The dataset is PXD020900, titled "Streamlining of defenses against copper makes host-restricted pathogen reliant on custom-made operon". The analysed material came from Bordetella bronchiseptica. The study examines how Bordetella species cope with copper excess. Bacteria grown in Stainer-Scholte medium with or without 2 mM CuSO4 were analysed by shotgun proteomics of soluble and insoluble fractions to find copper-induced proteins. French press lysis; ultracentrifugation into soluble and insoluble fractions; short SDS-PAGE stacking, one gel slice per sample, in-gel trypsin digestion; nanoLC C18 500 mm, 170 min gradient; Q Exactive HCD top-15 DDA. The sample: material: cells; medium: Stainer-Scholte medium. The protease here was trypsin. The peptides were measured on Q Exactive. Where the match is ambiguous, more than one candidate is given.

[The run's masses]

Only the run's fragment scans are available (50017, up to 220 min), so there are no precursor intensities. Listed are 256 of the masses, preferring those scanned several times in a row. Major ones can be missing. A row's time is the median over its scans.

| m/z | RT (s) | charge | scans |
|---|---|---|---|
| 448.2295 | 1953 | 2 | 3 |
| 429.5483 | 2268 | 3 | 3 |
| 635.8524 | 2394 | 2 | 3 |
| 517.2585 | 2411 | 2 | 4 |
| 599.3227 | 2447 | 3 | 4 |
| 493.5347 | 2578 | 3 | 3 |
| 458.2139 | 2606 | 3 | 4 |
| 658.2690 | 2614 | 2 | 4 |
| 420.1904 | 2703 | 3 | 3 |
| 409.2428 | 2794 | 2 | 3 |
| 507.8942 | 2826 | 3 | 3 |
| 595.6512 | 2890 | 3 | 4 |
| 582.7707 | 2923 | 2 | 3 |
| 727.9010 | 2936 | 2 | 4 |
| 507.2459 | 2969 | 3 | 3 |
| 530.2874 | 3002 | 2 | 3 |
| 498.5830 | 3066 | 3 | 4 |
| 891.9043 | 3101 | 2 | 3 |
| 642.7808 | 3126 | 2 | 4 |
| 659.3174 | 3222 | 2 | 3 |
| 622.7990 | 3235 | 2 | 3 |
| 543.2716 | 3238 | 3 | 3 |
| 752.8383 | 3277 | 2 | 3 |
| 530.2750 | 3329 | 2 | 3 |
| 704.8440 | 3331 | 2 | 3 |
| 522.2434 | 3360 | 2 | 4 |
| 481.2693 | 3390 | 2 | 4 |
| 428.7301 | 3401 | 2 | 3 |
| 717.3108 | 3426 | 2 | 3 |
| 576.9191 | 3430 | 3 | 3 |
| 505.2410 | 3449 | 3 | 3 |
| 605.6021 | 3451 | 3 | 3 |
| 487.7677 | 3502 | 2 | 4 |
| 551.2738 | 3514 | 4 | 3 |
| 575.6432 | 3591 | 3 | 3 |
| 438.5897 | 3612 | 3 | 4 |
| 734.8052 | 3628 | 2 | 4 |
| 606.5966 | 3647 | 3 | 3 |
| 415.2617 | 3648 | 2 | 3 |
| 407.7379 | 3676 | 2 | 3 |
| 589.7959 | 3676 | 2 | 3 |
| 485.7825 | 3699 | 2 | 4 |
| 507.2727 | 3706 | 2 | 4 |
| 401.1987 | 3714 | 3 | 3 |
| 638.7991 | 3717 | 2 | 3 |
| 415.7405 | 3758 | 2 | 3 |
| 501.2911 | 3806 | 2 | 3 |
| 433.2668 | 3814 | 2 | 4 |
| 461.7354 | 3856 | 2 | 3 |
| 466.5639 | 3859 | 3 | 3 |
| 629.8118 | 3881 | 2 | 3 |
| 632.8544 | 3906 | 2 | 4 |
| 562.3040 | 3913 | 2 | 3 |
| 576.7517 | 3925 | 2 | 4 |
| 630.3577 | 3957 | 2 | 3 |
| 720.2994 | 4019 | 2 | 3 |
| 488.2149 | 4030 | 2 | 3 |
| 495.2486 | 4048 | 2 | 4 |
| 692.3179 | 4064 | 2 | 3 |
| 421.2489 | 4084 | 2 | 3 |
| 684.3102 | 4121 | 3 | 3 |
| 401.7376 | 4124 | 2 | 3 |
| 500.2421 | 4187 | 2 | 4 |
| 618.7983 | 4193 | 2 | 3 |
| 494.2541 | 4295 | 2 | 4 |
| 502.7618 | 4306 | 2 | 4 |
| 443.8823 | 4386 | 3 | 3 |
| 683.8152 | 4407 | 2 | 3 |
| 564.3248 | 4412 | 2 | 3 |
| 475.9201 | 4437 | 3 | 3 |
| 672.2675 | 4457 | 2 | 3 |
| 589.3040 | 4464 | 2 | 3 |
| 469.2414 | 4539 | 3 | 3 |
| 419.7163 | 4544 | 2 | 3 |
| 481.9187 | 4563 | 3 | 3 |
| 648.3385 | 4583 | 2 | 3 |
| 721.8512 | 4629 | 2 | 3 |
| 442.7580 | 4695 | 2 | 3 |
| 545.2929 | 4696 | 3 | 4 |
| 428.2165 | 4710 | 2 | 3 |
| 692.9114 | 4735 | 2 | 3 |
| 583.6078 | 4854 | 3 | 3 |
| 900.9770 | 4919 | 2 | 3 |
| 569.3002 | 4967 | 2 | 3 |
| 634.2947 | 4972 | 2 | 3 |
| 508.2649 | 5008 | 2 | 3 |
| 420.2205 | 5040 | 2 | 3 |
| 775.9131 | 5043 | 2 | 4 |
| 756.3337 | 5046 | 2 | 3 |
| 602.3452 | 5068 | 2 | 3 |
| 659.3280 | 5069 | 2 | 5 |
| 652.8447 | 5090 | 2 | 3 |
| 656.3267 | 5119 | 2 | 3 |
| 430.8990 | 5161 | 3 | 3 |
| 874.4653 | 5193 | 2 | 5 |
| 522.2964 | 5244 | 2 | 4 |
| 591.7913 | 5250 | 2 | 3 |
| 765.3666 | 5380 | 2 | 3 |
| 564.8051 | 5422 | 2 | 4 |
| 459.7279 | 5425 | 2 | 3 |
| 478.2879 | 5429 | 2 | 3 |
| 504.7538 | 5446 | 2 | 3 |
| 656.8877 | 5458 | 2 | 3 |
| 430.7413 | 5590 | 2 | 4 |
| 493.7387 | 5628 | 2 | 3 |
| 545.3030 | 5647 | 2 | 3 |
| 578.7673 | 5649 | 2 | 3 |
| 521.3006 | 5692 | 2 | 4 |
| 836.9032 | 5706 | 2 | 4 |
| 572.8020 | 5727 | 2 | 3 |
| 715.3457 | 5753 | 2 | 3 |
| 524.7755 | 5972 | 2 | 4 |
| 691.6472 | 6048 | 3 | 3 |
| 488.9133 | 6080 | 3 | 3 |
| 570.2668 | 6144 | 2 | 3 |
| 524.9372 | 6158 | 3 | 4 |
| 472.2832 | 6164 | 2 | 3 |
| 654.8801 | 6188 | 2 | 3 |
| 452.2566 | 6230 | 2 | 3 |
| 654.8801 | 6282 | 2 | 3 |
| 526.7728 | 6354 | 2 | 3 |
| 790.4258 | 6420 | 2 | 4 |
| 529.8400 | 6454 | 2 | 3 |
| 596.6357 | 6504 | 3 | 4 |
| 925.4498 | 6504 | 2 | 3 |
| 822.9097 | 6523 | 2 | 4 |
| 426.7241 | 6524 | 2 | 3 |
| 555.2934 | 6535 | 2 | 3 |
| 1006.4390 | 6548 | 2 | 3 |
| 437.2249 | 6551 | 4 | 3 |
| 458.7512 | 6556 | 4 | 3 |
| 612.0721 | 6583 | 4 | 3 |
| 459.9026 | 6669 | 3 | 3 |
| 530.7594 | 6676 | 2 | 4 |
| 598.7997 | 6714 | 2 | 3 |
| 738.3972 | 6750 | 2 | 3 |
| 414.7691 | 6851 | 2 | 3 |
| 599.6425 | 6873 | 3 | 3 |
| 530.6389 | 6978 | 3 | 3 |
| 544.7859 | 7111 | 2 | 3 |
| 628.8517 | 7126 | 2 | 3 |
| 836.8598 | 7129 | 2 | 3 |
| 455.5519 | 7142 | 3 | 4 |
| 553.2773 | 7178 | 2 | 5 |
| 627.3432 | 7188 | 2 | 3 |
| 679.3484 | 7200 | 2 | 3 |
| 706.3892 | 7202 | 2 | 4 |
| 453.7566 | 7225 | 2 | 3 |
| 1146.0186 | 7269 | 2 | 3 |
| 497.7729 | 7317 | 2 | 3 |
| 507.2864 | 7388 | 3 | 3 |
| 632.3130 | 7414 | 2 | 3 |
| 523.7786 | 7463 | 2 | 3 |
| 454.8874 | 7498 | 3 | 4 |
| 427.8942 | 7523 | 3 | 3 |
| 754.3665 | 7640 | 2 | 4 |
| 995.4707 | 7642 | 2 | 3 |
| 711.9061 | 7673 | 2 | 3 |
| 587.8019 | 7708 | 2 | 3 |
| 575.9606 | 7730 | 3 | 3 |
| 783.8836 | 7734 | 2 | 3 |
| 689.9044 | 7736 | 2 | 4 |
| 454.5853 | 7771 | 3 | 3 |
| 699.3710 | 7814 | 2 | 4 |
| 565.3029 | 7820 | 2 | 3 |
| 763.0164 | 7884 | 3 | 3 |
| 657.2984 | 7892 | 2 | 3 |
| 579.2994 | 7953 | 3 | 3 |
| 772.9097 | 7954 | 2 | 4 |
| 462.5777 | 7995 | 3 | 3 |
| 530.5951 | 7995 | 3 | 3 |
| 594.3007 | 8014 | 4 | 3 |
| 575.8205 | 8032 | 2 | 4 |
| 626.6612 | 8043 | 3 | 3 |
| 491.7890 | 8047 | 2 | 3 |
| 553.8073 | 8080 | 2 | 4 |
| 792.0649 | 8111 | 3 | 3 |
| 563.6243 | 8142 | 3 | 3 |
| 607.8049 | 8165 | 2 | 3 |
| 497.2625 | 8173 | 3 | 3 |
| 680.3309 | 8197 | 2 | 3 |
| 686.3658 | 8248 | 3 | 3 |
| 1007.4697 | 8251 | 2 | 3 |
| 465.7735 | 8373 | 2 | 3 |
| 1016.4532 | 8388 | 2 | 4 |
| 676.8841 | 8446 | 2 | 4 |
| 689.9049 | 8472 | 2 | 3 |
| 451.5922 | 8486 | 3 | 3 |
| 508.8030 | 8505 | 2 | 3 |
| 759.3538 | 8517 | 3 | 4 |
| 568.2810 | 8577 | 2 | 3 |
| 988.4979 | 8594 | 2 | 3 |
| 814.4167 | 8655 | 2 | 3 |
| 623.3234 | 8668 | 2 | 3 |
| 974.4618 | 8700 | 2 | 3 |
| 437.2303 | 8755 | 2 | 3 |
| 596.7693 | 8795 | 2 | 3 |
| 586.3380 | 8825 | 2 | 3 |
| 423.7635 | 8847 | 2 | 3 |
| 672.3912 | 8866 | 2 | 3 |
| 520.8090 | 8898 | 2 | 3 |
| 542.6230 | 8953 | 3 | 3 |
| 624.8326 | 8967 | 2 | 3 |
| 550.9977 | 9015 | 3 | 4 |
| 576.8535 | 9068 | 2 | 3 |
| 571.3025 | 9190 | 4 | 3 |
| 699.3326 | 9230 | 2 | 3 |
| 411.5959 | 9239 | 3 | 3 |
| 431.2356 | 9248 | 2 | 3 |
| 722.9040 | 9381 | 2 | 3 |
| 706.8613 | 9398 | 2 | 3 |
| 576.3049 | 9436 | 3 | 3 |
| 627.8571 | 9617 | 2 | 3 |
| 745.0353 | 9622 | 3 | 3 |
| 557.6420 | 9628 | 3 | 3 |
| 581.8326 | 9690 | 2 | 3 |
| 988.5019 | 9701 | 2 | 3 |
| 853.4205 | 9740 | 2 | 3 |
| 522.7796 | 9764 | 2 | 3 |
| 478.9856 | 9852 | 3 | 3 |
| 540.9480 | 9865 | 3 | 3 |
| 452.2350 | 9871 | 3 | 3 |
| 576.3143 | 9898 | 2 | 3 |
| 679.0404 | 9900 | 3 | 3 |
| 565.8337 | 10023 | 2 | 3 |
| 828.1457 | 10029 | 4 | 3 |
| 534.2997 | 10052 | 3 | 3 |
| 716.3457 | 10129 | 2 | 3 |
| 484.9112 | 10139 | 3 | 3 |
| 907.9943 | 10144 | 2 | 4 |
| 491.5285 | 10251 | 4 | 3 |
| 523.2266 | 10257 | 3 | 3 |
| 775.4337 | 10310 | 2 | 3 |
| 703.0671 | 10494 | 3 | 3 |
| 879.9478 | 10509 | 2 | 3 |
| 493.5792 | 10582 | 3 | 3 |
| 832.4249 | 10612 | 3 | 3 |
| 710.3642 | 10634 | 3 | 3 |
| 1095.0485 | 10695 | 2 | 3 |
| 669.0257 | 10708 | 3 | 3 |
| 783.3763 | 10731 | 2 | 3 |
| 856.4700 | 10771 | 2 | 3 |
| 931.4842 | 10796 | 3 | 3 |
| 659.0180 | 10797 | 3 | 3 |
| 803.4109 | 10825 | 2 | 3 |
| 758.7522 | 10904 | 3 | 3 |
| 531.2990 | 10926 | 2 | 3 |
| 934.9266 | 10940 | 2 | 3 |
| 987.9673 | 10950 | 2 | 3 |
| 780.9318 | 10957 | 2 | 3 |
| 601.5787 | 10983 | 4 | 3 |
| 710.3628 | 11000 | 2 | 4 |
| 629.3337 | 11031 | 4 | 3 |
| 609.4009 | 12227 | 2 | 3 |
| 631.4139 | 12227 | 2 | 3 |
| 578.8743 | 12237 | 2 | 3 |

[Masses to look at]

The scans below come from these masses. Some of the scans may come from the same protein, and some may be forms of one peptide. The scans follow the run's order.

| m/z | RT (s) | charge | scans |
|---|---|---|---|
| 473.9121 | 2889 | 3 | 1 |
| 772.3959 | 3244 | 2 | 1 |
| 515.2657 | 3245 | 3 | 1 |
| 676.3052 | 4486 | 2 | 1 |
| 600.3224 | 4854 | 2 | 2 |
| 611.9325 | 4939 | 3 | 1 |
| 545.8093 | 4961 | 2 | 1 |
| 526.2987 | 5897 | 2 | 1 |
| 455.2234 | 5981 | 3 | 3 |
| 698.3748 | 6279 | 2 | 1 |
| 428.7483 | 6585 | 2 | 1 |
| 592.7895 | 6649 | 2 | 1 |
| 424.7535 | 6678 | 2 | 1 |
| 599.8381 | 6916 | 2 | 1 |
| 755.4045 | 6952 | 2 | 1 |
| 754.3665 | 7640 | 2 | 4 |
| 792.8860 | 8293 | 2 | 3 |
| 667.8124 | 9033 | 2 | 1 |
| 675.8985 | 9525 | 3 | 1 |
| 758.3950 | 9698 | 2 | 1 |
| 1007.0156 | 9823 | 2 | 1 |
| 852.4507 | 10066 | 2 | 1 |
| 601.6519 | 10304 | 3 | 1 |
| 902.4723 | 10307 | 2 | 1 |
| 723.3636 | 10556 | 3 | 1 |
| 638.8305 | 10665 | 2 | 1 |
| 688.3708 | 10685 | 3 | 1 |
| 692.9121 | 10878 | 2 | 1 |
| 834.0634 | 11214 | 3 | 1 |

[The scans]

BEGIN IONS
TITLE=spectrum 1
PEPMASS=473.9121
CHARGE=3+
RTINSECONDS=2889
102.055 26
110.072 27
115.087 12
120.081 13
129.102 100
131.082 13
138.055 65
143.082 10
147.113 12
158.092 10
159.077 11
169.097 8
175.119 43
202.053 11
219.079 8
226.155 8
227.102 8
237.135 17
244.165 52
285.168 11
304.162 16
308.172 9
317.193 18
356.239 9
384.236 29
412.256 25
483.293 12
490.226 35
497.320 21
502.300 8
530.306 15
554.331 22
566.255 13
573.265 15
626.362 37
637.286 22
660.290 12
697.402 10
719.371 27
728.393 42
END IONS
Marked peaks: y1 +K 147.113 | y2 +P 244.165 | y4 +PA 412.256 | y5 +A 483.293 | y6 +A 554.331 | b2 +VH 237.135 | b3 +A 308.172 | b5 +EE 566.255 | y1-H2O 129.102 | y2-H2O 226.155 | immonium E 102.055 | immonium H 110.072
Putative peptide: VHAEEAASAAAPAPK, firm, 99%
From: UvrABC system protein A (uvrA_1, A0ABR4RAG9)
Probably mixed in: RQVLEASM(ox)GEER, 3+, precursor 474.23. Ions: y1 175.119 | b2 285.168 | y2 304.162 | b3 384.236 | y4 490.226 | b4 497.320 | b5 626.362 | b6 697.402

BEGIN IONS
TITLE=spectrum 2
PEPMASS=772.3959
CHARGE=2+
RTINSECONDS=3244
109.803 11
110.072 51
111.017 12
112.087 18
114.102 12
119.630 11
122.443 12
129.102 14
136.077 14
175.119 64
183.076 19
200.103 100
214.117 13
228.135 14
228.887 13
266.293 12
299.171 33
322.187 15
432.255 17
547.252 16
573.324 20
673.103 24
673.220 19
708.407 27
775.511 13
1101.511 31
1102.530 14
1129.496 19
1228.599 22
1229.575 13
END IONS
Marked peaks: y1 +R 175.119 | y4 +SGL 432.255 | b2 +AQ 200.103 | b3 +V 299.171 | y11-NH3 1228.599 | b2-NH3 183.076 | immonium R-NH3 112.087
Putative peptide: AQVVGQDERESGLR, good, 90%
From: 3-dehydroquinate synthase (aroB, Q7WR84)

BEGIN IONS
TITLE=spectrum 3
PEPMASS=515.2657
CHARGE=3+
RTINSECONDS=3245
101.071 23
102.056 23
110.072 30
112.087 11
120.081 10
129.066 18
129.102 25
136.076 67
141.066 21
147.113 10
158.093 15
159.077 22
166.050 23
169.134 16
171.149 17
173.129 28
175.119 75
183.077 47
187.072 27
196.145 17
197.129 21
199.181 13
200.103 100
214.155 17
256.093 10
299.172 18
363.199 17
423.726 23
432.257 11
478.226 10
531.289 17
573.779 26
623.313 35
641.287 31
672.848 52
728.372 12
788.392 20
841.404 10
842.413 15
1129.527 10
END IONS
Same neutral mass as scan 2, in a different charge state and at about the same time. Recurring here: that scan's b2, b3, y1 and y4.
Marked peaks: y1 +R 175.119 | y4 +SGL 432.257 | y7 2+ +ERE 423.726 | y10 2+ +GQD 573.779 | y11 2+ +V 623.313 | y12 2+ +V 672.848 | b2 +AQ 200.103 | b3 +V 299.172 | y1-NH3 158.093 | y10-NH3 1129.527 | b2-NH3 183.077 | immonium Q 101.071 | immonium E 102.056 | immonium R-NH3 112.087
Putative peptide: AQVVGQDERESGLR, good, 90%
From: 3-dehydroquinate synthase (aroB, Q7WR84)
Probably mixed in: GESIYDTSR, 2+, precursor 514.24. Ions: b2 187.072 | y3 363.199 | y4 478.226 | y5 641.287 | y7 841.404

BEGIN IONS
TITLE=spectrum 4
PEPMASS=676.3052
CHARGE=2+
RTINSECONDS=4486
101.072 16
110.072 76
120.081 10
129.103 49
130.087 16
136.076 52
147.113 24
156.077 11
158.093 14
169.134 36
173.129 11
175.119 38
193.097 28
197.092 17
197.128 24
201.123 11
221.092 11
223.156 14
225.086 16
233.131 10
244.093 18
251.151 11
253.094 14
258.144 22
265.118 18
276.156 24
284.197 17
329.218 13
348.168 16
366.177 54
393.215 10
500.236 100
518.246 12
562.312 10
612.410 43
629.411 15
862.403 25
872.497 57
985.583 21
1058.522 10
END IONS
Marked peaks: no assignments
Putative peptide: no peptide assigned

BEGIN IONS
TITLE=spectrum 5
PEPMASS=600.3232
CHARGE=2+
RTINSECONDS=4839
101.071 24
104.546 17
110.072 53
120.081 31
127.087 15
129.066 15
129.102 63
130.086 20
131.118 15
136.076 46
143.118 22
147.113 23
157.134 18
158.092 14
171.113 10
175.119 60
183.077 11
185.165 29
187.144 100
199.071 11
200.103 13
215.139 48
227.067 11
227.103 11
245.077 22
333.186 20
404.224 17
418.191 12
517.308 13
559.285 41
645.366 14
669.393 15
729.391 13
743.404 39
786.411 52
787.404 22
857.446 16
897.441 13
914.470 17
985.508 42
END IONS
Marked peaks: y1 +R 175.119 | y3 +GT 333.186 | y5 +PE 559.285 | y7 +GL 729.391 | y8 +G 786.411 | y9 +Q 914.470 | y10 +A 985.508 | b2 +TL 215.139 | y1-NH3 158.092 | y9-NH3 897.441 | a2 187.144 | internal-GL-CO 143.118 | internal-GL 171.113 | internal-AQ 200.103 | internal-PE 227.103 | immonium Q 101.071
Putative peptide: TLAQGGLPEGTR, firm, 99%
From: D-glycero-beta-D-manno-heptose-1,7-bisphosphate 7-phosphatase (BB4091, Q7WG29)
Probably mixed in: EDVNPEIASAR, 2+, precursor 600.80. Ions: b2 245.077 | y4 404.224 | y5 517.308 | y7 743.404 | y8 857.446

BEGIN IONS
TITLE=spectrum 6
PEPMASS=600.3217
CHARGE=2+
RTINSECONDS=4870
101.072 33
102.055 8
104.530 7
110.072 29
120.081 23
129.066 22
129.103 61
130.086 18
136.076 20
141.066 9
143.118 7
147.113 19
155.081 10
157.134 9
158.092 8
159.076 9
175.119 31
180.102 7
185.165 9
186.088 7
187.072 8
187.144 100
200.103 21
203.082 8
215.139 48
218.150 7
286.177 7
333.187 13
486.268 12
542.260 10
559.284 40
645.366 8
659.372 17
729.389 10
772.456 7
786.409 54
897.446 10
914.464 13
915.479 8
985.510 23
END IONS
The same precursor as scan 5. Recurring here: that scan's b2, y1, y3, y5, y7, y8, y9 and y10.
Marked peaks: y1 +R 175.119 | y3 +GT 333.187 | y5 +PE 559.284 | y7 +GL 729.389 | y8 +G 786.409 | y9 +Q 914.464 | y10 +A 985.510 | b2 +TL 215.139 | b3 +A 286.177 | y1-NH3 158.092 | y5-NH3 542.260 | y9-NH3 897.446 | a2 187.144 | internal-GT-H2O 141.066 | internal-GT 159.076 | internal-QG 186.088 | internal-EG 187.072 | internal-AQ 200.103 | immonium Q 101.072 | immonium E 102.055
Putative peptide: TLAQGGLPEGTR, firm, 99%
From: D-glycero-beta-D-manno-heptose-1,7-bisphosphate 7-phosphatase (BB4091, Q7WG29)

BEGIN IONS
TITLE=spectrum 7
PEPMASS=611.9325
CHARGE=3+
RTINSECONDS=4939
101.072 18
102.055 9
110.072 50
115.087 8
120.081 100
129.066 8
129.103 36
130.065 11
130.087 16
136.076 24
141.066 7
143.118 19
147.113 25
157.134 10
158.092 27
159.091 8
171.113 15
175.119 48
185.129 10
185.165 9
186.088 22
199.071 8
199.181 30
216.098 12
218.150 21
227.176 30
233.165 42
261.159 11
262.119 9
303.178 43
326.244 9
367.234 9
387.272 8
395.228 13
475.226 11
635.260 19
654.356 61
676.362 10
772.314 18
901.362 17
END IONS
Marked peaks: y1 +R 175.119 | y3 +GA 303.178 | y5 +GN(deam) 475.226 | y6 +C(cam) 635.260 | y7 +H 772.314 | y8 +E 901.362 | b2 +IF 261.159 | y1-NH3 158.092 | a2 233.165 | internal-GA-CO 101.072 | internal-GA 129.066 | internal-NA 186.088 | internal-FN 262.119 | immonium E 102.055 | immonium H 110.072 | immonium F 120.081
Putative peptide: IFNADGSEVEHC(cam)GN(deam)GAR, good, 90%
From: Diaminopimelate epimerase (dapF, A0A0H3LGN5)

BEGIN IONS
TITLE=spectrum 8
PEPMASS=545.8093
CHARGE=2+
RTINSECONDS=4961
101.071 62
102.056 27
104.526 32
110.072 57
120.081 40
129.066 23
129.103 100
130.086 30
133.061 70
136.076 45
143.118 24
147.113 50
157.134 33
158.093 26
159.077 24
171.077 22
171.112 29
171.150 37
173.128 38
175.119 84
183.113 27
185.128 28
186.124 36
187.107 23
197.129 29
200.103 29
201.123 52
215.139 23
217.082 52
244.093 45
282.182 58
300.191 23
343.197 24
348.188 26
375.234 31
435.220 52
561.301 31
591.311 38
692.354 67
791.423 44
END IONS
Marked peaks: y1 +K 147.113 | y4 +GSG 348.188 | y5 +S 435.220 | y7 +GV 591.311 | y8 +T 692.354 | y9 +V 791.423 | b2 +LS 201.123 | b3 +V 300.191 | y1-H2O 129.103 | y1-NH3 130.086 | y2-H2O 186.124 | y2-NH3 187.107 | b2-H2O 183.113 | b3-H2O 282.182 | a2 173.128
Putative peptide: LSVVTGVSGSGK, firm, 99%
From: UvrABC system protein A (uvrA_1, A0ABR4RAG9)

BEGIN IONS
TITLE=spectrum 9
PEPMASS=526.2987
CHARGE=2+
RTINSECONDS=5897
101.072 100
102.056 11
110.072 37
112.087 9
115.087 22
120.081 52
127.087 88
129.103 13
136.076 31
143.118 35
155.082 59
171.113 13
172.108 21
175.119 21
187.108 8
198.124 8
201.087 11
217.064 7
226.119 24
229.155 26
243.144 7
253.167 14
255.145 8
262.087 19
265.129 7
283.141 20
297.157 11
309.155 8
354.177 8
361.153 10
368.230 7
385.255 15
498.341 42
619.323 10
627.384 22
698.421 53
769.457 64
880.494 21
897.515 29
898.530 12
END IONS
Marked peaks: y2 +PL 229.155 | y3 +R 385.255 | y4 +I 498.341 | y5 +E 627.384 | y6 +A 698.421 | y7 +A 769.457 | y8 +Q 897.515 | b2 +GP 155.082 | b3 +Q 283.141 | b4 +A 354.177 | y3-NH3 368.230 | y8-NH3 880.494 | b3-H2O 265.129 | a2 127.087 | a3 255.145 | internal-PQ-CO 198.124 | internal-AE 201.087 | internal-PQ 226.119 | internal-PQA 297.157 | immonium Q 101.072 | immonium E 102.056 | immonium R-NH3 112.087
Putative peptide: GPQAAEIRPL, firm, 99%
From: 7.4 kDa cold shock protein (cspA, A0ABR4RJ71)

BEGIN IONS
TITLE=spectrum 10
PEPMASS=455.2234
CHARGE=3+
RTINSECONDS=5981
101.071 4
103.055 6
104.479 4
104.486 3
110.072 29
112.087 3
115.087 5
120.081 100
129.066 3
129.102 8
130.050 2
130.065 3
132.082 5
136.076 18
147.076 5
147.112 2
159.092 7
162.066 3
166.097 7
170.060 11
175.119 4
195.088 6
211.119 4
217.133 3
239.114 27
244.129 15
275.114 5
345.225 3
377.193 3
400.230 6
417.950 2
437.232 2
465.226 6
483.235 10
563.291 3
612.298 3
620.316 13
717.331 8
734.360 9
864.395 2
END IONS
Marked peaks: no assignments
Putative peptide: unidentified

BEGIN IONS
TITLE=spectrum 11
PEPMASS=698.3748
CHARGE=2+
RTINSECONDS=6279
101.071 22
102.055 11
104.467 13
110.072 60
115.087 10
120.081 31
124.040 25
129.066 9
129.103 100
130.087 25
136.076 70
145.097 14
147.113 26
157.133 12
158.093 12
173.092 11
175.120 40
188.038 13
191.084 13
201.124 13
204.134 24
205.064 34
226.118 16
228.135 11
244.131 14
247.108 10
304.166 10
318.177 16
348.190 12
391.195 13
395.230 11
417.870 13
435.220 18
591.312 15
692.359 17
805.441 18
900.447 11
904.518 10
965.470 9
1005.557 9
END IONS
Marked peaks: y1 +K 147.113 | y2 +G 204.134 | y4 +GS 348.190 | y5 +S 435.220 | y8 +TGV 692.359 | y10 +VI 904.518 | y11 +T 1005.557 | b2 +DK 244.131 | b3 +F 391.195 | b5 +TV 591.312 | b7 +IT 805.441 | y1-H2O 129.103 | y1-NH3 130.087 | b2-H2O 226.118 | immonium F 120.081
Putative peptide: DKFTVITGVSGSGK, firm, 99%
From: UvrABC system protein A (uvrA_1, A0ABR4RAG9)

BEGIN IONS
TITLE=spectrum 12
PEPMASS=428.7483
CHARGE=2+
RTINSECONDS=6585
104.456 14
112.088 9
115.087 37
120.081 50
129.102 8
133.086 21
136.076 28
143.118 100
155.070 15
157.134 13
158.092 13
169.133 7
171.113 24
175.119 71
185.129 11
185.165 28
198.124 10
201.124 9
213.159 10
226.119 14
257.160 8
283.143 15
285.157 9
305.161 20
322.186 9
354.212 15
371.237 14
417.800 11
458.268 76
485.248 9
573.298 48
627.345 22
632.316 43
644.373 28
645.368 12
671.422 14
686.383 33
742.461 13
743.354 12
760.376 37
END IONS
Marked peaks: y1 +R 175.119 | y3 +PV 371.237 | y4 +S 458.268 | y5 +D 573.298 | y6 +L 686.383 | b2 +GL 171.113 | y1-NH3 158.092 | y2-NH3 257.160 | y3-NH3 354.212 | a2 143.118 | immonium R-NH3 112.088
Putative peptide: GLLDSPVR, firm, 99%
From: Diaminopimelate epimerase (dapF, A0A0H3LGN5)

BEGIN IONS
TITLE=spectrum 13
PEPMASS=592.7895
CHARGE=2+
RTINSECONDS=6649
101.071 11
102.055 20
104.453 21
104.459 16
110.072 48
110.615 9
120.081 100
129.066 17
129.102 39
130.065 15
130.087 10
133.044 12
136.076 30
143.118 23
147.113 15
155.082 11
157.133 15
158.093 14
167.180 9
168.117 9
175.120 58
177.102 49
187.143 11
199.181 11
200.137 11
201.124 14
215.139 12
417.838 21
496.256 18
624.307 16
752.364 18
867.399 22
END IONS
Marked peaks: y1 +R 175.120 | y4 +GYT 496.256 | y5 +Q 624.307 | y6 +Q 752.364 | y7 +D 867.399 | y1-NH3 158.093 | a2 177.102 | immonium Q 101.071 | immonium F 120.081 | immonium Y 136.076
Putative peptide: GFLDQQGYTR, good, 90%
From: UvrABC system protein A (uvrA_1, A0ABR4RAG9)

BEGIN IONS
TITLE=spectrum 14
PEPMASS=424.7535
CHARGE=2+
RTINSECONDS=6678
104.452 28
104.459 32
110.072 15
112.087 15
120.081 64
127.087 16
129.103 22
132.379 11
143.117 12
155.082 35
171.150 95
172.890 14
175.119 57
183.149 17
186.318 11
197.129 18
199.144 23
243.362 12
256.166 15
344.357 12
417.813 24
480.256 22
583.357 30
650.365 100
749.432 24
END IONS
Marked peaks: y1 +R 175.119 | y4 +FSA 480.256 | y6 +GL 650.365 | y7 +V 749.432 | b2 +VV 199.144 | b3 +G 256.166 | a2 171.150 | immonium R-NH3 112.087 | immonium F 120.081
Putative peptide: VVGLFSAR, firm, 99%
From: Acetolactate synthase small subunit (ilvN, A0ABR4RLC0)

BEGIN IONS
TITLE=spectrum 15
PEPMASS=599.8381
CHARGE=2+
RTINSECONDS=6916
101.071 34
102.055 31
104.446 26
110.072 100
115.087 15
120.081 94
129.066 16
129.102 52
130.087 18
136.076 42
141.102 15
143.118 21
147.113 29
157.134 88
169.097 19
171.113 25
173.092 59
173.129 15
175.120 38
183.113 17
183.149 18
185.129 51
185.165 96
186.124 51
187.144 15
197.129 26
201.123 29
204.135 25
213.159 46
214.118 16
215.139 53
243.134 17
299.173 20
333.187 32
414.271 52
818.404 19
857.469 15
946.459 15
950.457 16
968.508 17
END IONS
Marked peaks: y1 +K 147.113 | y2 +G 204.135 | y4 +PI 414.271 | y8 857.469 | b2 +VL 213.159 | y1-H2O 129.102 | y1-NH3 130.087 | y2-H2O 186.124 | y9-H2O 968.508 | a2 185.165 | immonium Q 101.071 | immonium E 102.055
Putative peptide: VLEVDQTPIGK, firm, 99%
From: UvrABC system protein A (uvrA_1, A0ABR4RAG9)

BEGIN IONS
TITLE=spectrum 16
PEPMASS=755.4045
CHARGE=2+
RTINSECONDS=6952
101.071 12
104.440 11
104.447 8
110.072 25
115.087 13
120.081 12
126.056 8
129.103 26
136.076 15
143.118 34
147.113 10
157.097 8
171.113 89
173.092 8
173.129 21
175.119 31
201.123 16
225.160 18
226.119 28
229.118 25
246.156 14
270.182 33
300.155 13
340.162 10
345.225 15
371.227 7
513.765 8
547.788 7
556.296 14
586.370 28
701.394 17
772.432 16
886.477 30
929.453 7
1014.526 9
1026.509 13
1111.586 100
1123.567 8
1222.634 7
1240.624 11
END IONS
Marked peaks: y1 +R 175.119 | y2 +A 246.156 | y3 +V 345.225 | y5 +QI 586.370 | y6 +D 701.394 | y7 +A 772.432 | y8 +N 886.477 | y9 +Q 1014.526 | y10 +P 1111.586 | y10 2+ 556.296 | y11 +E 1240.624 | b2 +VA 171.113 | b3 +V 270.182 | y10-NH3 2+ 547.788 | a2 143.118 | internal-VE-CO 201.123 | internal-PQ 226.119 | internal-VE 229.118 | internal-AVE 300.155 | internal-PQN 340.162 | immonium Q 101.071
Putative peptide: VAVEPQNADQIVAR, firm, 99%
From: UvrABC system protein A (uvrA_1, A0ABR4RAG9)

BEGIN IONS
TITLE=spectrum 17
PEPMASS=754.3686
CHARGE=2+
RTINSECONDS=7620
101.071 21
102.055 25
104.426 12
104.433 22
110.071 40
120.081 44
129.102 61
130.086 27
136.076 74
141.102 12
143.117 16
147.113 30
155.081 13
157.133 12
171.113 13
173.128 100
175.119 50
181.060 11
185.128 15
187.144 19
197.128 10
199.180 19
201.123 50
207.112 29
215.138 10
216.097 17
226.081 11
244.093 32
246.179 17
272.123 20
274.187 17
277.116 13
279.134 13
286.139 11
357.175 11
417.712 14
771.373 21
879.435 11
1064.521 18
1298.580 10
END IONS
Marked peaks: y1 +K 147.113 | y2 +V 246.179 | y7 879.435 | y9 +GQ 1064.521 | b2 +SL 201.123 | y1-H2O 129.102 | y1-NH3 130.086 | a2 173.128 | internal-LNE 357.175 | immonium Q 101.071 | immonium E 102.055 | immonium F 120.081
Putative peptide: SLNEGQEVEFEVK, good, 90%
From: 7.4 kDa cold shock protein (cspA, A0ABR4RJ71)

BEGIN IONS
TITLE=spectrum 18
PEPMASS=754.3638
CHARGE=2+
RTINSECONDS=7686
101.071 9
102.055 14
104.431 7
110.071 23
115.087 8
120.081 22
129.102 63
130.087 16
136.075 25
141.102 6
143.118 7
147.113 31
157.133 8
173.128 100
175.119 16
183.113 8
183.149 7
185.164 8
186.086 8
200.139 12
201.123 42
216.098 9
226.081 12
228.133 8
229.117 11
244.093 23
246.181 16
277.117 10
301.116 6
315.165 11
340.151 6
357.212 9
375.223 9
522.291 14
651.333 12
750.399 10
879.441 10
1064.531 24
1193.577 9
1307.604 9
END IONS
Same precursor as scan 17. The peaks in common include scan 17's b2, y1, y2, y7 and y9.
Marked peaks: y1 +K 147.113 | y2 +V 246.181 | y3 +E 375.223 | y4 +F 522.291 | y5 +E 651.333 | y6 +V 750.399 | y7 +E 879.441 | y9 +GQ 1064.531 | y10 +E 1193.577 | y11 +N 1307.604 | b2 +SL 201.123 | b3 +N 315.165 | y1-H2O 129.102 | y1-NH3 130.087 | y3-H2O 357.212 | b2-H2O 183.113 | a2 173.128 | internal-GQ 186.086 | internal-LN-CO 200.139 | internal-NE-CO 216.098 | internal-NE-H2O 226.081 | internal-LN 228.133 | internal-EV 229.117 | internal-NE 244.093 | internal-EF 277.117 | internal-NEG 301.116 | immonium Q 101.071 | immonium E 102.055 | immonium F 120.081
Putative peptide: SLNEGQEVEFEVK, firm, 99%
From: 7.4 kDa cold shock protein (cspA, A0ABR4RJ71)

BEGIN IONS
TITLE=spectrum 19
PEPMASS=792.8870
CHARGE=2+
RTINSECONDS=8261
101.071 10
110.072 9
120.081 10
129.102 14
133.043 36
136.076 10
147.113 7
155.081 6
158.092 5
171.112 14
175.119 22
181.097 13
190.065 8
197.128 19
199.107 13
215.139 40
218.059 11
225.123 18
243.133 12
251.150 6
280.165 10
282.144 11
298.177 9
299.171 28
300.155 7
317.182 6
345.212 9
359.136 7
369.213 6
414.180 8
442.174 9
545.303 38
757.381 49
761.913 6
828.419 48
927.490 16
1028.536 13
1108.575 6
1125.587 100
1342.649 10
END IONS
Marked peaks: y1 +R 175.119 | y5 545.303 | y7 +PD 757.381 | y8 +A 828.419 | y9 +V 927.490 | y10 +T 1028.536 | y11 +P 1125.587 | y13 +GC(cam) 1342.649 | b2 +EI 243.133 | b3 +G 300.155 | y1-NH3 158.092 | b2-H2O 225.123 | b3-H2O 282.144 | b4-H2O 442.174 | a2 215.139 | internal-IG 171.112 | internal-PT-H2O 181.097 | internal-GC(cam)-CO 190.065 | internal-PT 199.107 | internal-GC(cam) 218.059 | internal-PTV-H2O 280.165 | internal-PTV 298.177 | internal-C(cam)PT 359.136 | internal-PTVA 369.213 | immonium C(cam) 133.043
Putative peptide: EIGC(cam)PTVAPDLGAER, firm, 99%
From: 3-dehydroquinate synthase (aroB, Q7WR84)

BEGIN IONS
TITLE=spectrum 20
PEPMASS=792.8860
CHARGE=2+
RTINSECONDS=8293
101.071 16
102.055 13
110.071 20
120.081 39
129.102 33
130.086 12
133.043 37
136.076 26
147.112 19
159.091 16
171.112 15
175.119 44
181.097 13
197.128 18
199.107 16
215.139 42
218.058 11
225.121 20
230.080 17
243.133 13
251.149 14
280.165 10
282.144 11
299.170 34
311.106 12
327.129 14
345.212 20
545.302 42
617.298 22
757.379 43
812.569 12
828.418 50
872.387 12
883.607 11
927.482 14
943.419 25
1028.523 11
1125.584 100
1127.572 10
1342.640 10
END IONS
The same precursor as scan 19. Shared peaks include that scan's y1, y5, y7, y8, y9, y10, y11 and y13.
Marked peaks: y1 +R 175.119 | y5 545.302 | y7 +PD 757.379 | y8 +A 828.418 | y9 +V 927.482 | y10 +T 1028.523 | y11 +P 1125.584 | y13 +GC(cam) 1342.640 | b2 +EI 243.133 | b2-H2O 225.121 | b3-H2O 282.144 | a1 102.055 | a2 215.139 | internal-IG 171.112 | internal-PT-H2O 181.097 | internal-PT 199.107 | internal-GC(cam) 218.058 | immonium C(cam) 133.043
Putative peptide: EIGC(cam)PTVAPDLGAER, firm, 99%
From: 3-dehydroquinate synthase (aroB, Q7WR84)

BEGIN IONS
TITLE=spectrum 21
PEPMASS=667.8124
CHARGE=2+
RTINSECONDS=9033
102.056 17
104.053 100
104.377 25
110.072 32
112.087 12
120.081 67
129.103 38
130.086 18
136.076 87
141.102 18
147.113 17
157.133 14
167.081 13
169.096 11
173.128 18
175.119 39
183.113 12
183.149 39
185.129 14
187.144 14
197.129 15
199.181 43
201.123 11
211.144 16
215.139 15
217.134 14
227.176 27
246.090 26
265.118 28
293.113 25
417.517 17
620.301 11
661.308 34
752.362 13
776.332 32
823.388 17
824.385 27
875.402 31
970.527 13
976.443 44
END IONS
Marked peaks: y1 +R 175.119 | y5 661.308 | y6 +D 776.332 | y7 +V 875.402 | y8 +T 976.443 | b3 +GGM 246.090 | immonium E 102.056 | immonium M 104.053 | immonium R-NH3 112.087
Putative peptide: GGMLTVDWNGER, firm, 99%
From: Diaminopimelate epimerase (dapF, A0A0H3LGN5)

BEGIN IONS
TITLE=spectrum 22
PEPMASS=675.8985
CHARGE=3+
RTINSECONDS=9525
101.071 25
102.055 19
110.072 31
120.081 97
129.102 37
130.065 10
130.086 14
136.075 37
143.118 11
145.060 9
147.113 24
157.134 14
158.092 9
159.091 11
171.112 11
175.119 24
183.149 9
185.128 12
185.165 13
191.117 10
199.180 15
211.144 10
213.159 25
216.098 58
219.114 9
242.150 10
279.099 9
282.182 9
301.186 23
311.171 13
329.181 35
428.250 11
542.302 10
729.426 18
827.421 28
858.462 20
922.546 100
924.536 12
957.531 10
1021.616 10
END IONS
Marked peaks: no assignments
Putative peptide: not identified

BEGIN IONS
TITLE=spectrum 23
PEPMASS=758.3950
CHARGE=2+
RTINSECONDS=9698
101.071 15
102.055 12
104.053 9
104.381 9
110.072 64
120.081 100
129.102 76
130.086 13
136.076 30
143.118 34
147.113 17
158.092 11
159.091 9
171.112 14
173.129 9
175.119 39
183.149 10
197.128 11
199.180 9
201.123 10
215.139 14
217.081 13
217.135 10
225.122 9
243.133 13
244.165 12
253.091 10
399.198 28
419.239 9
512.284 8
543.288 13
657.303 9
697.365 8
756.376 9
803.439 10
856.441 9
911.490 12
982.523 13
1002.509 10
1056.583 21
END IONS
Marked peaks: y1 +K 147.113 | y3 +HD 399.198 | y4 +I 512.284 | y6 +NA 697.365 | y8 +TL 911.490 | y9 +A 982.523 | b2 +GL 171.112 | y1-H2O 129.102 | y1-NH3 130.086 | a2 143.118 | internal-TL-H2O 197.128 | internal-TL 215.139 | internal-DT 217.081 | internal-HD 253.091 | immonium H 110.072 | immonium F 120.081
Putative peptide: GLFDTATLNAIHDK, firm, 99%
From: D-glycero-beta-D-manno-heptose-1,7-bisphosphate 7-phosphatase (BB4091, Q7WG29)

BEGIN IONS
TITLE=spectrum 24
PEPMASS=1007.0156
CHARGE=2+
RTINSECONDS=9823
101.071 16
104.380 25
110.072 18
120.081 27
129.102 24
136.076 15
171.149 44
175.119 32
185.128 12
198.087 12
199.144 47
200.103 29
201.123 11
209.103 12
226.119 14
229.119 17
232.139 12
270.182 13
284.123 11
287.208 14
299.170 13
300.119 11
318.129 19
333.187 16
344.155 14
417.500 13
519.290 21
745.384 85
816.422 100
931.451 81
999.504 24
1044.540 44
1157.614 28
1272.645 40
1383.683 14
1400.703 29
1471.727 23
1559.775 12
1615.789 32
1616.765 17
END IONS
Marked peaks: y1 +R 175.119 | y2 +G 232.139 | y3 +T 333.187 | y5 +SV 519.290 | y7 +PE 745.384 | y8 +A 816.422 | y9 +D 931.451 | y10 +I 1044.540 | y11 +L 1157.614 | y12 +D 1272.645 | y13 +Q 1400.703 | y14 +A 1471.727 | y16 +GS 1615.789 | b2 +VV 199.144 | b3 +A 270.182 | y13-NH3 1383.683 | a2 171.149 | internal-AQ 200.103 | internal-VT 201.123 | internal-DL 229.119 | internal-DAP 284.123 | internal-VAQ 299.170 | internal-AQGS 344.155 | immonium Q 101.071
Putative peptide: VVAQGSAQDLIDAPESVTGR, firm, 99%
From: UvrABC system protein A (uvrA_1, A0ABR4RAG9)

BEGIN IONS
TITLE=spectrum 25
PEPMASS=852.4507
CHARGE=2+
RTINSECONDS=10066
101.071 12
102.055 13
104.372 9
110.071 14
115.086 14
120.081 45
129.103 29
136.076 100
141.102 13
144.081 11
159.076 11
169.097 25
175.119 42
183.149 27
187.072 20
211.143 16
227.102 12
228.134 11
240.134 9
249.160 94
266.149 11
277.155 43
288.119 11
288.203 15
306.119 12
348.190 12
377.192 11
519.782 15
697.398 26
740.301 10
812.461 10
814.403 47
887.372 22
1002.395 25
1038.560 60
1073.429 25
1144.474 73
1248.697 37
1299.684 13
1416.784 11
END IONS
Marked peaks: y1 +R 175.119 | y2 +I 288.203 | y7 812.461 | y9 +PE 1038.560 | y9 2+ 519.782 | y11 +PL 1248.697 | y13 +PA 1416.784 | b2 +GE 187.072 | b3 +T 288.119 | a2 159.076 | internal-PAP 266.149 | immonium Q 101.071 | immonium E 102.055
Putative peptide: GETPAPLPEQGPLEIR, good, 90%
From: histidine kinase (L490_3591, A0ABR4RKR9)

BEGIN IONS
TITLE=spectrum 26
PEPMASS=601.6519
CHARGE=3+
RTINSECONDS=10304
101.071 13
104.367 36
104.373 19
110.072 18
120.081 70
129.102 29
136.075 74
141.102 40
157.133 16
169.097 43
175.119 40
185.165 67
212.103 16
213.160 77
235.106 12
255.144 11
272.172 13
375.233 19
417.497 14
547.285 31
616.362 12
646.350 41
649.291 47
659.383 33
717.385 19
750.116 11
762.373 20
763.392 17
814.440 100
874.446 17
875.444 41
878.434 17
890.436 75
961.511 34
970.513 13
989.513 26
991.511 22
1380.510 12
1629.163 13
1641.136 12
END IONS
Marked peaks: y1 +R 175.119 | y3 +SL 375.233 | y5 +GD 547.285 | y6 +V 646.350 | y7 +A 717.385 | y8 +P 814.440 | b5 649.291 | b6 +L 762.373 | b8 +AG 890.436 | b9 +V 989.513 | a9 961.511 | internal-PA-CO 141.102 | internal-PA 169.097 | immonium Y 136.075
Putative peptide: RYDVDLAGVPAVGDSLR, firm, 99%
From: D-glycero-beta-D-manno-heptose-1,7-bisphosphate 7-phosphatase (BB4091, Q7WG29)

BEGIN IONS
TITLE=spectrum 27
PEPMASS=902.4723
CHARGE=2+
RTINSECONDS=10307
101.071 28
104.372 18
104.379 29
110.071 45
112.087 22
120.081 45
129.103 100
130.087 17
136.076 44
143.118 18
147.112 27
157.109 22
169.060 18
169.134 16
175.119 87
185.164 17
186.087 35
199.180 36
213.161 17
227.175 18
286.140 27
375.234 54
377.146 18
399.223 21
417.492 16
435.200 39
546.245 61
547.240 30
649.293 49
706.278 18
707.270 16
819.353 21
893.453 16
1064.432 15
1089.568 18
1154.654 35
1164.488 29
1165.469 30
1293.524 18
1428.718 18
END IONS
Marked peaks: y1 +R 175.119 | y3 +SL 375.234 | y12 1154.654 | b3 +RYD 435.200 | b5 +VD 649.293 | b14 1428.718 | y1-H2O 157.109 | precursor-NH3 2+ 893.453 | internal-VDLA 399.223 | immonium R-NH3 112.087 | immonium Y 136.076
Putative peptide: RYDVDLAGVPAVGDSLR isolated at M+1, fair, 70%
From: D-glycero-beta-D-manno-heptose-1,7-bisphosphate 7-phosphatase (BB4091, Q7WG29), if the peptide is right

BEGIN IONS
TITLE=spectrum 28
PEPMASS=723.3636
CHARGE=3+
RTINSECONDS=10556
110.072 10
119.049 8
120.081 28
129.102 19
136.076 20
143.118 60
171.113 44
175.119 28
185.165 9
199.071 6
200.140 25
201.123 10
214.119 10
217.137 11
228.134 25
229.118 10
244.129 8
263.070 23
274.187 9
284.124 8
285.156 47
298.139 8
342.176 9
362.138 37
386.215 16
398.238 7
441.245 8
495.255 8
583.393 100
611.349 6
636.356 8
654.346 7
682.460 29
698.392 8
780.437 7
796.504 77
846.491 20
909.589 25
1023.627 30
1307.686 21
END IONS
Marked peaks: y1 +R 175.119 | y4 +GPG 386.215 | y6 +HI 636.356 | y8 +PI 846.491 | y13 1307.686 | y13 2+ 654.346 | b2 +M(ox)D 263.070 | b3 +V 362.138 | b2-CH4SO 199.071 | b3-CH4SO 298.139 | immonium H 110.072 | immonium Y 136.076
Putative peptide: M(ox)DVVEVATPGGSYPIHIGPGR, good, 90%
From: 3-dehydroquinate synthase (aroB, Q7WR84)

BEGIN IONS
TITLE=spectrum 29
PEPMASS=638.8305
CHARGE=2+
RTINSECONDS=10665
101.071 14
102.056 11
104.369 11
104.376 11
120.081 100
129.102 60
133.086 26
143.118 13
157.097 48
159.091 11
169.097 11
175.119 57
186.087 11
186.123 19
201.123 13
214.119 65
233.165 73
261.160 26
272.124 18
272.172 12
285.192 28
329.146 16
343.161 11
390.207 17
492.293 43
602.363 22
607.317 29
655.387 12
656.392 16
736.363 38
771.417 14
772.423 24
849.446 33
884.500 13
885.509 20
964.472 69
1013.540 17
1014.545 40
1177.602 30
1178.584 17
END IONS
Marked peaks: y1 +R 175.119 | y4 +AFV 492.293 | y5 +D 607.317 | y6 +E 736.363 | y7 +L 849.446 | y8 +D 964.472 | b2 +VG 157.097 | b3 +G 214.119 | a2 129.102 | a3 186.123 | internal-GVD 272.124 | internal-GGVD 329.146 | immonium E 102.056 | immonium F 120.081
Putative peptide: VGGVDLEDAFVR, firm, 99%
From: ABC transporter, ATP-binding protein (L490_4672, A0ABR4RK33)

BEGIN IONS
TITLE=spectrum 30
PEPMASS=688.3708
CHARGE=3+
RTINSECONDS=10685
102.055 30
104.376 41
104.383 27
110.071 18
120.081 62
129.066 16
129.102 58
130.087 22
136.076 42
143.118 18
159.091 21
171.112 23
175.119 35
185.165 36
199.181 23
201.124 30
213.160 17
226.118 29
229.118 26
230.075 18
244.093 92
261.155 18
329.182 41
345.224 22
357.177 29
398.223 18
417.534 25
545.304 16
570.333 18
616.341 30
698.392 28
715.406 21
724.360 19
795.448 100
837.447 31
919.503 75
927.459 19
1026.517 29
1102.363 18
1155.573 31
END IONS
Marked peaks: y1 +R 175.119 | y3 +AV 345.224 | y5 +PQ 570.333 | y7 +GA 698.392 | y8 +P 795.448 | y8 2+ 398.223 | b2 +ND 230.075 | b8 927.459 | b9 +V 1026.517 | b10 +E 1155.573 | internal-PGA 226.118 | immonium E 102.055
Putative peptide: NDALDRELVEIPGAPQAVR, firm, 99%
From: HAD hydrolase, family IA, variant 3 (L490_5066, A0ABR4RHE9)
Probably mixed in: AGDLVGFVAGQVGGK, 2+, precursor 687.87. Ions: b2 129.066 | b3 244.093 | y3 261.155 | b4 357.177 | y6 545.304 | y7 616.341 | y8 715.406 | y10 919.503

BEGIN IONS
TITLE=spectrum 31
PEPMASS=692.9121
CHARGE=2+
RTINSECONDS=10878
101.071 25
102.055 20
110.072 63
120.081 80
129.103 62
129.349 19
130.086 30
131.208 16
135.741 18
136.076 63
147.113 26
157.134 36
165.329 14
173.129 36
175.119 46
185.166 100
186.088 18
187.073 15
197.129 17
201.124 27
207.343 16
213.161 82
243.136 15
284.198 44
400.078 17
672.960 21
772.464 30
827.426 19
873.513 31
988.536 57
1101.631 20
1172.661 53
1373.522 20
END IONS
Marked peaks: y1 +R 175.119 | y7 772.464 | y8 +T 873.513 | y9 +D 988.536 | y10 +L 1101.631 | y11 +A 1172.661 | b2 +IV 213.161 | b3 +A 284.198 | a2 185.166 | immonium Q 101.071
Putative peptide: IVALDTTQALLAR, firm, 99%
From: ABC transporter, ATP-binding protein (L490_4672, A0ABR4RK33)

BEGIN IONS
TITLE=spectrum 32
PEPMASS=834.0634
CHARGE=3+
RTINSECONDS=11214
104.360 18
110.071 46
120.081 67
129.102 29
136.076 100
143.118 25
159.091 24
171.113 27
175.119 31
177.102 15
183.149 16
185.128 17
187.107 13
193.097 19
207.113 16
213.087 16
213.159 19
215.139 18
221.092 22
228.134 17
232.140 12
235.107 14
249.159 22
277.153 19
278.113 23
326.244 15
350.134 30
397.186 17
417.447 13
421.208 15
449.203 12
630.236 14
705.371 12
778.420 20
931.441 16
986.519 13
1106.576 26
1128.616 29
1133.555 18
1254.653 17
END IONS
Marked peaks: y1 +R 175.119 | y2 +G 232.140 | y7 778.420 | y9 +AH 986.519 | y18 2+ 931.441 | b2 +GY 221.092 | b3 +G 278.113 | a2 193.097 | internal-AI 185.128 | internal-FS-CO 207.113 | internal-PD 213.087 | internal-IT 215.139 | internal-FS 235.107 | immonium H 110.071 | immonium F 120.081 | immonium Y 136.076
Putative peptide: GYGFITPDSGGTDVFAHFSAIQGR, good, 90%
From: 7.4 kDa cold shock protein (cspA, A0ABR4RJ71)

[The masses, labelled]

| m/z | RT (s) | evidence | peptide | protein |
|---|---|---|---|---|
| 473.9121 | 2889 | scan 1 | VHAEEAASAAAPAPK | UvrABC system protein A (A0ABR4RAG9) |
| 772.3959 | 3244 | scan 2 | AQVVGQDERESGLR | aroB |
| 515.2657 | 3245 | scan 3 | AQVVGQDERESGLR | aroB |
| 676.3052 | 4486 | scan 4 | unassigned | - |
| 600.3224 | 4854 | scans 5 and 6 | TLAQGGLPEGTR | BB4091 |
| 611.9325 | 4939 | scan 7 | IFNADGSEVEHC(cam)GN(deam)GAR | dapF |
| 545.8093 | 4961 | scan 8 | LSVVTGVSGSGK | UvrABC system protein A (A0ABR4RAG9) |
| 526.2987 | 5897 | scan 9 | GPQAAEIRPL | cspA |
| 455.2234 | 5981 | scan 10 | unassigned | - |
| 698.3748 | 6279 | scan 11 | DKFTVITGVSGSGK | UvrABC system protein A (A0ABR4RAG9) |
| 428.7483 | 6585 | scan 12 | GLLDSPVR | dapF |
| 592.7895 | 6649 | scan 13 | GFLDQQGYTR | UvrABC system protein A (A0ABR4RAG9) |
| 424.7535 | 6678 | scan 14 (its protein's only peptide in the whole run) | VVGLFSAR | ilvN (rests on one peptide) |
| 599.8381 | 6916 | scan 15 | VLEVDQTPIGK | UvrABC system protein A (A0ABR4RAG9) |
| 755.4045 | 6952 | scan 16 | VAVEPQNADQIVAR | UvrABC system protein A (A0ABR4RAG9) |
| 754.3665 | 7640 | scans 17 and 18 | SLNEGQEVEFEVK | cspA |
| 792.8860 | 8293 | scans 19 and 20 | EIGC(cam)PTVAPDLGAER | aroB |
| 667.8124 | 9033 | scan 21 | GGMLTVDWNGER | dapF |
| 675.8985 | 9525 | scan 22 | unassigned | - |
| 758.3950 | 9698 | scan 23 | GLFDTATLNAIHDK | BB4091 |
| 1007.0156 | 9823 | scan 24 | VVAQGSAQDLIDAPESVTGR | UvrABC system protein A (A0ABR4RAG9) |
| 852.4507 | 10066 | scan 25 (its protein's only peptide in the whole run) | GETPAPLPEQGPLEIR | histidine kinase (A0ABR4RKR9) (rests on one peptide) |
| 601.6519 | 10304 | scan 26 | RYDVDLAGVPAVGDSLR | BB4091 |
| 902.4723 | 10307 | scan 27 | RYDVDLAGVPAVGDSLR isolated at M+1 (uncertain) | BB4091, if the peptide is right |
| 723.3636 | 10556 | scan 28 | M(ox)DVVEVATPGGSYPIHIGPGR | aroB |
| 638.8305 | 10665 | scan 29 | VGGVDLEDAFVR | ABC transporter, ATP-binding protein (A0ABR4RK33) |
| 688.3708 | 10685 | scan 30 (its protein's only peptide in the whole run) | NDALDRELVEIPGAPQAVR | HAD hydrolase, family IA, variant 3 (A0ABR4RHE9) (rests on one peptide) |
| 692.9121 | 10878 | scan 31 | IVALDTTQALLAR | ABC transporter, ATP-binding protein (A0ABR4RK33) |
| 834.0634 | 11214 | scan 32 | GYGFITPDSGGTDVFAHFSAIQGR | cspA |

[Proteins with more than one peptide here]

- Scans 1, 8, 11, 13, 15, 16 and 24: 7 peptides of UvrABC system protein A (uvrA_1, A0ABR4RAG9). These scans cover residues 171-195, 1060-1073, 1161-1174, 1520-1539, 1584-1595 and 1634-1644 of its 1905 residues.
- Scans 2, 3, 19, 20 and 28: 3 peptides of 3-dehydroquinate synthase (aroB, Q7WR84). These scans cover residues 1-21, 226-239 and 298-312 of its 358 residues.
- Scans 5, 6, 23 and 26: 3 peptides of D-glycero-beta-D-manno-heptose-1,7-bisphosphate 7-phosphatase (BB4091, Q7WG29). These scans cover residues 58-71, 113-129 and 152-163 of its 179 residues. Scan 27 may belong here too.
- Scans 7, 12 and 21: 3 peptides of Diaminopimelate epimerase (dapF, A0A0H3LGN5). These scans cover residues 70-86, 252-259 and 264-275 of its 303 residues.
- Scans 9, 17, 18 and 32: 3 peptides of 7.4 kDa cold shock protein (cspA, A0ABR4RJ71). These scans cover residues 15-38, 42-54 and 59-68 of its 68 residues.
- Scans 29 and 31: 2 peptides of ABC transporter, ATP-binding protein (L490_4672, A0ABR4RK33). These scans cover residues 226-250 of its 270 residues.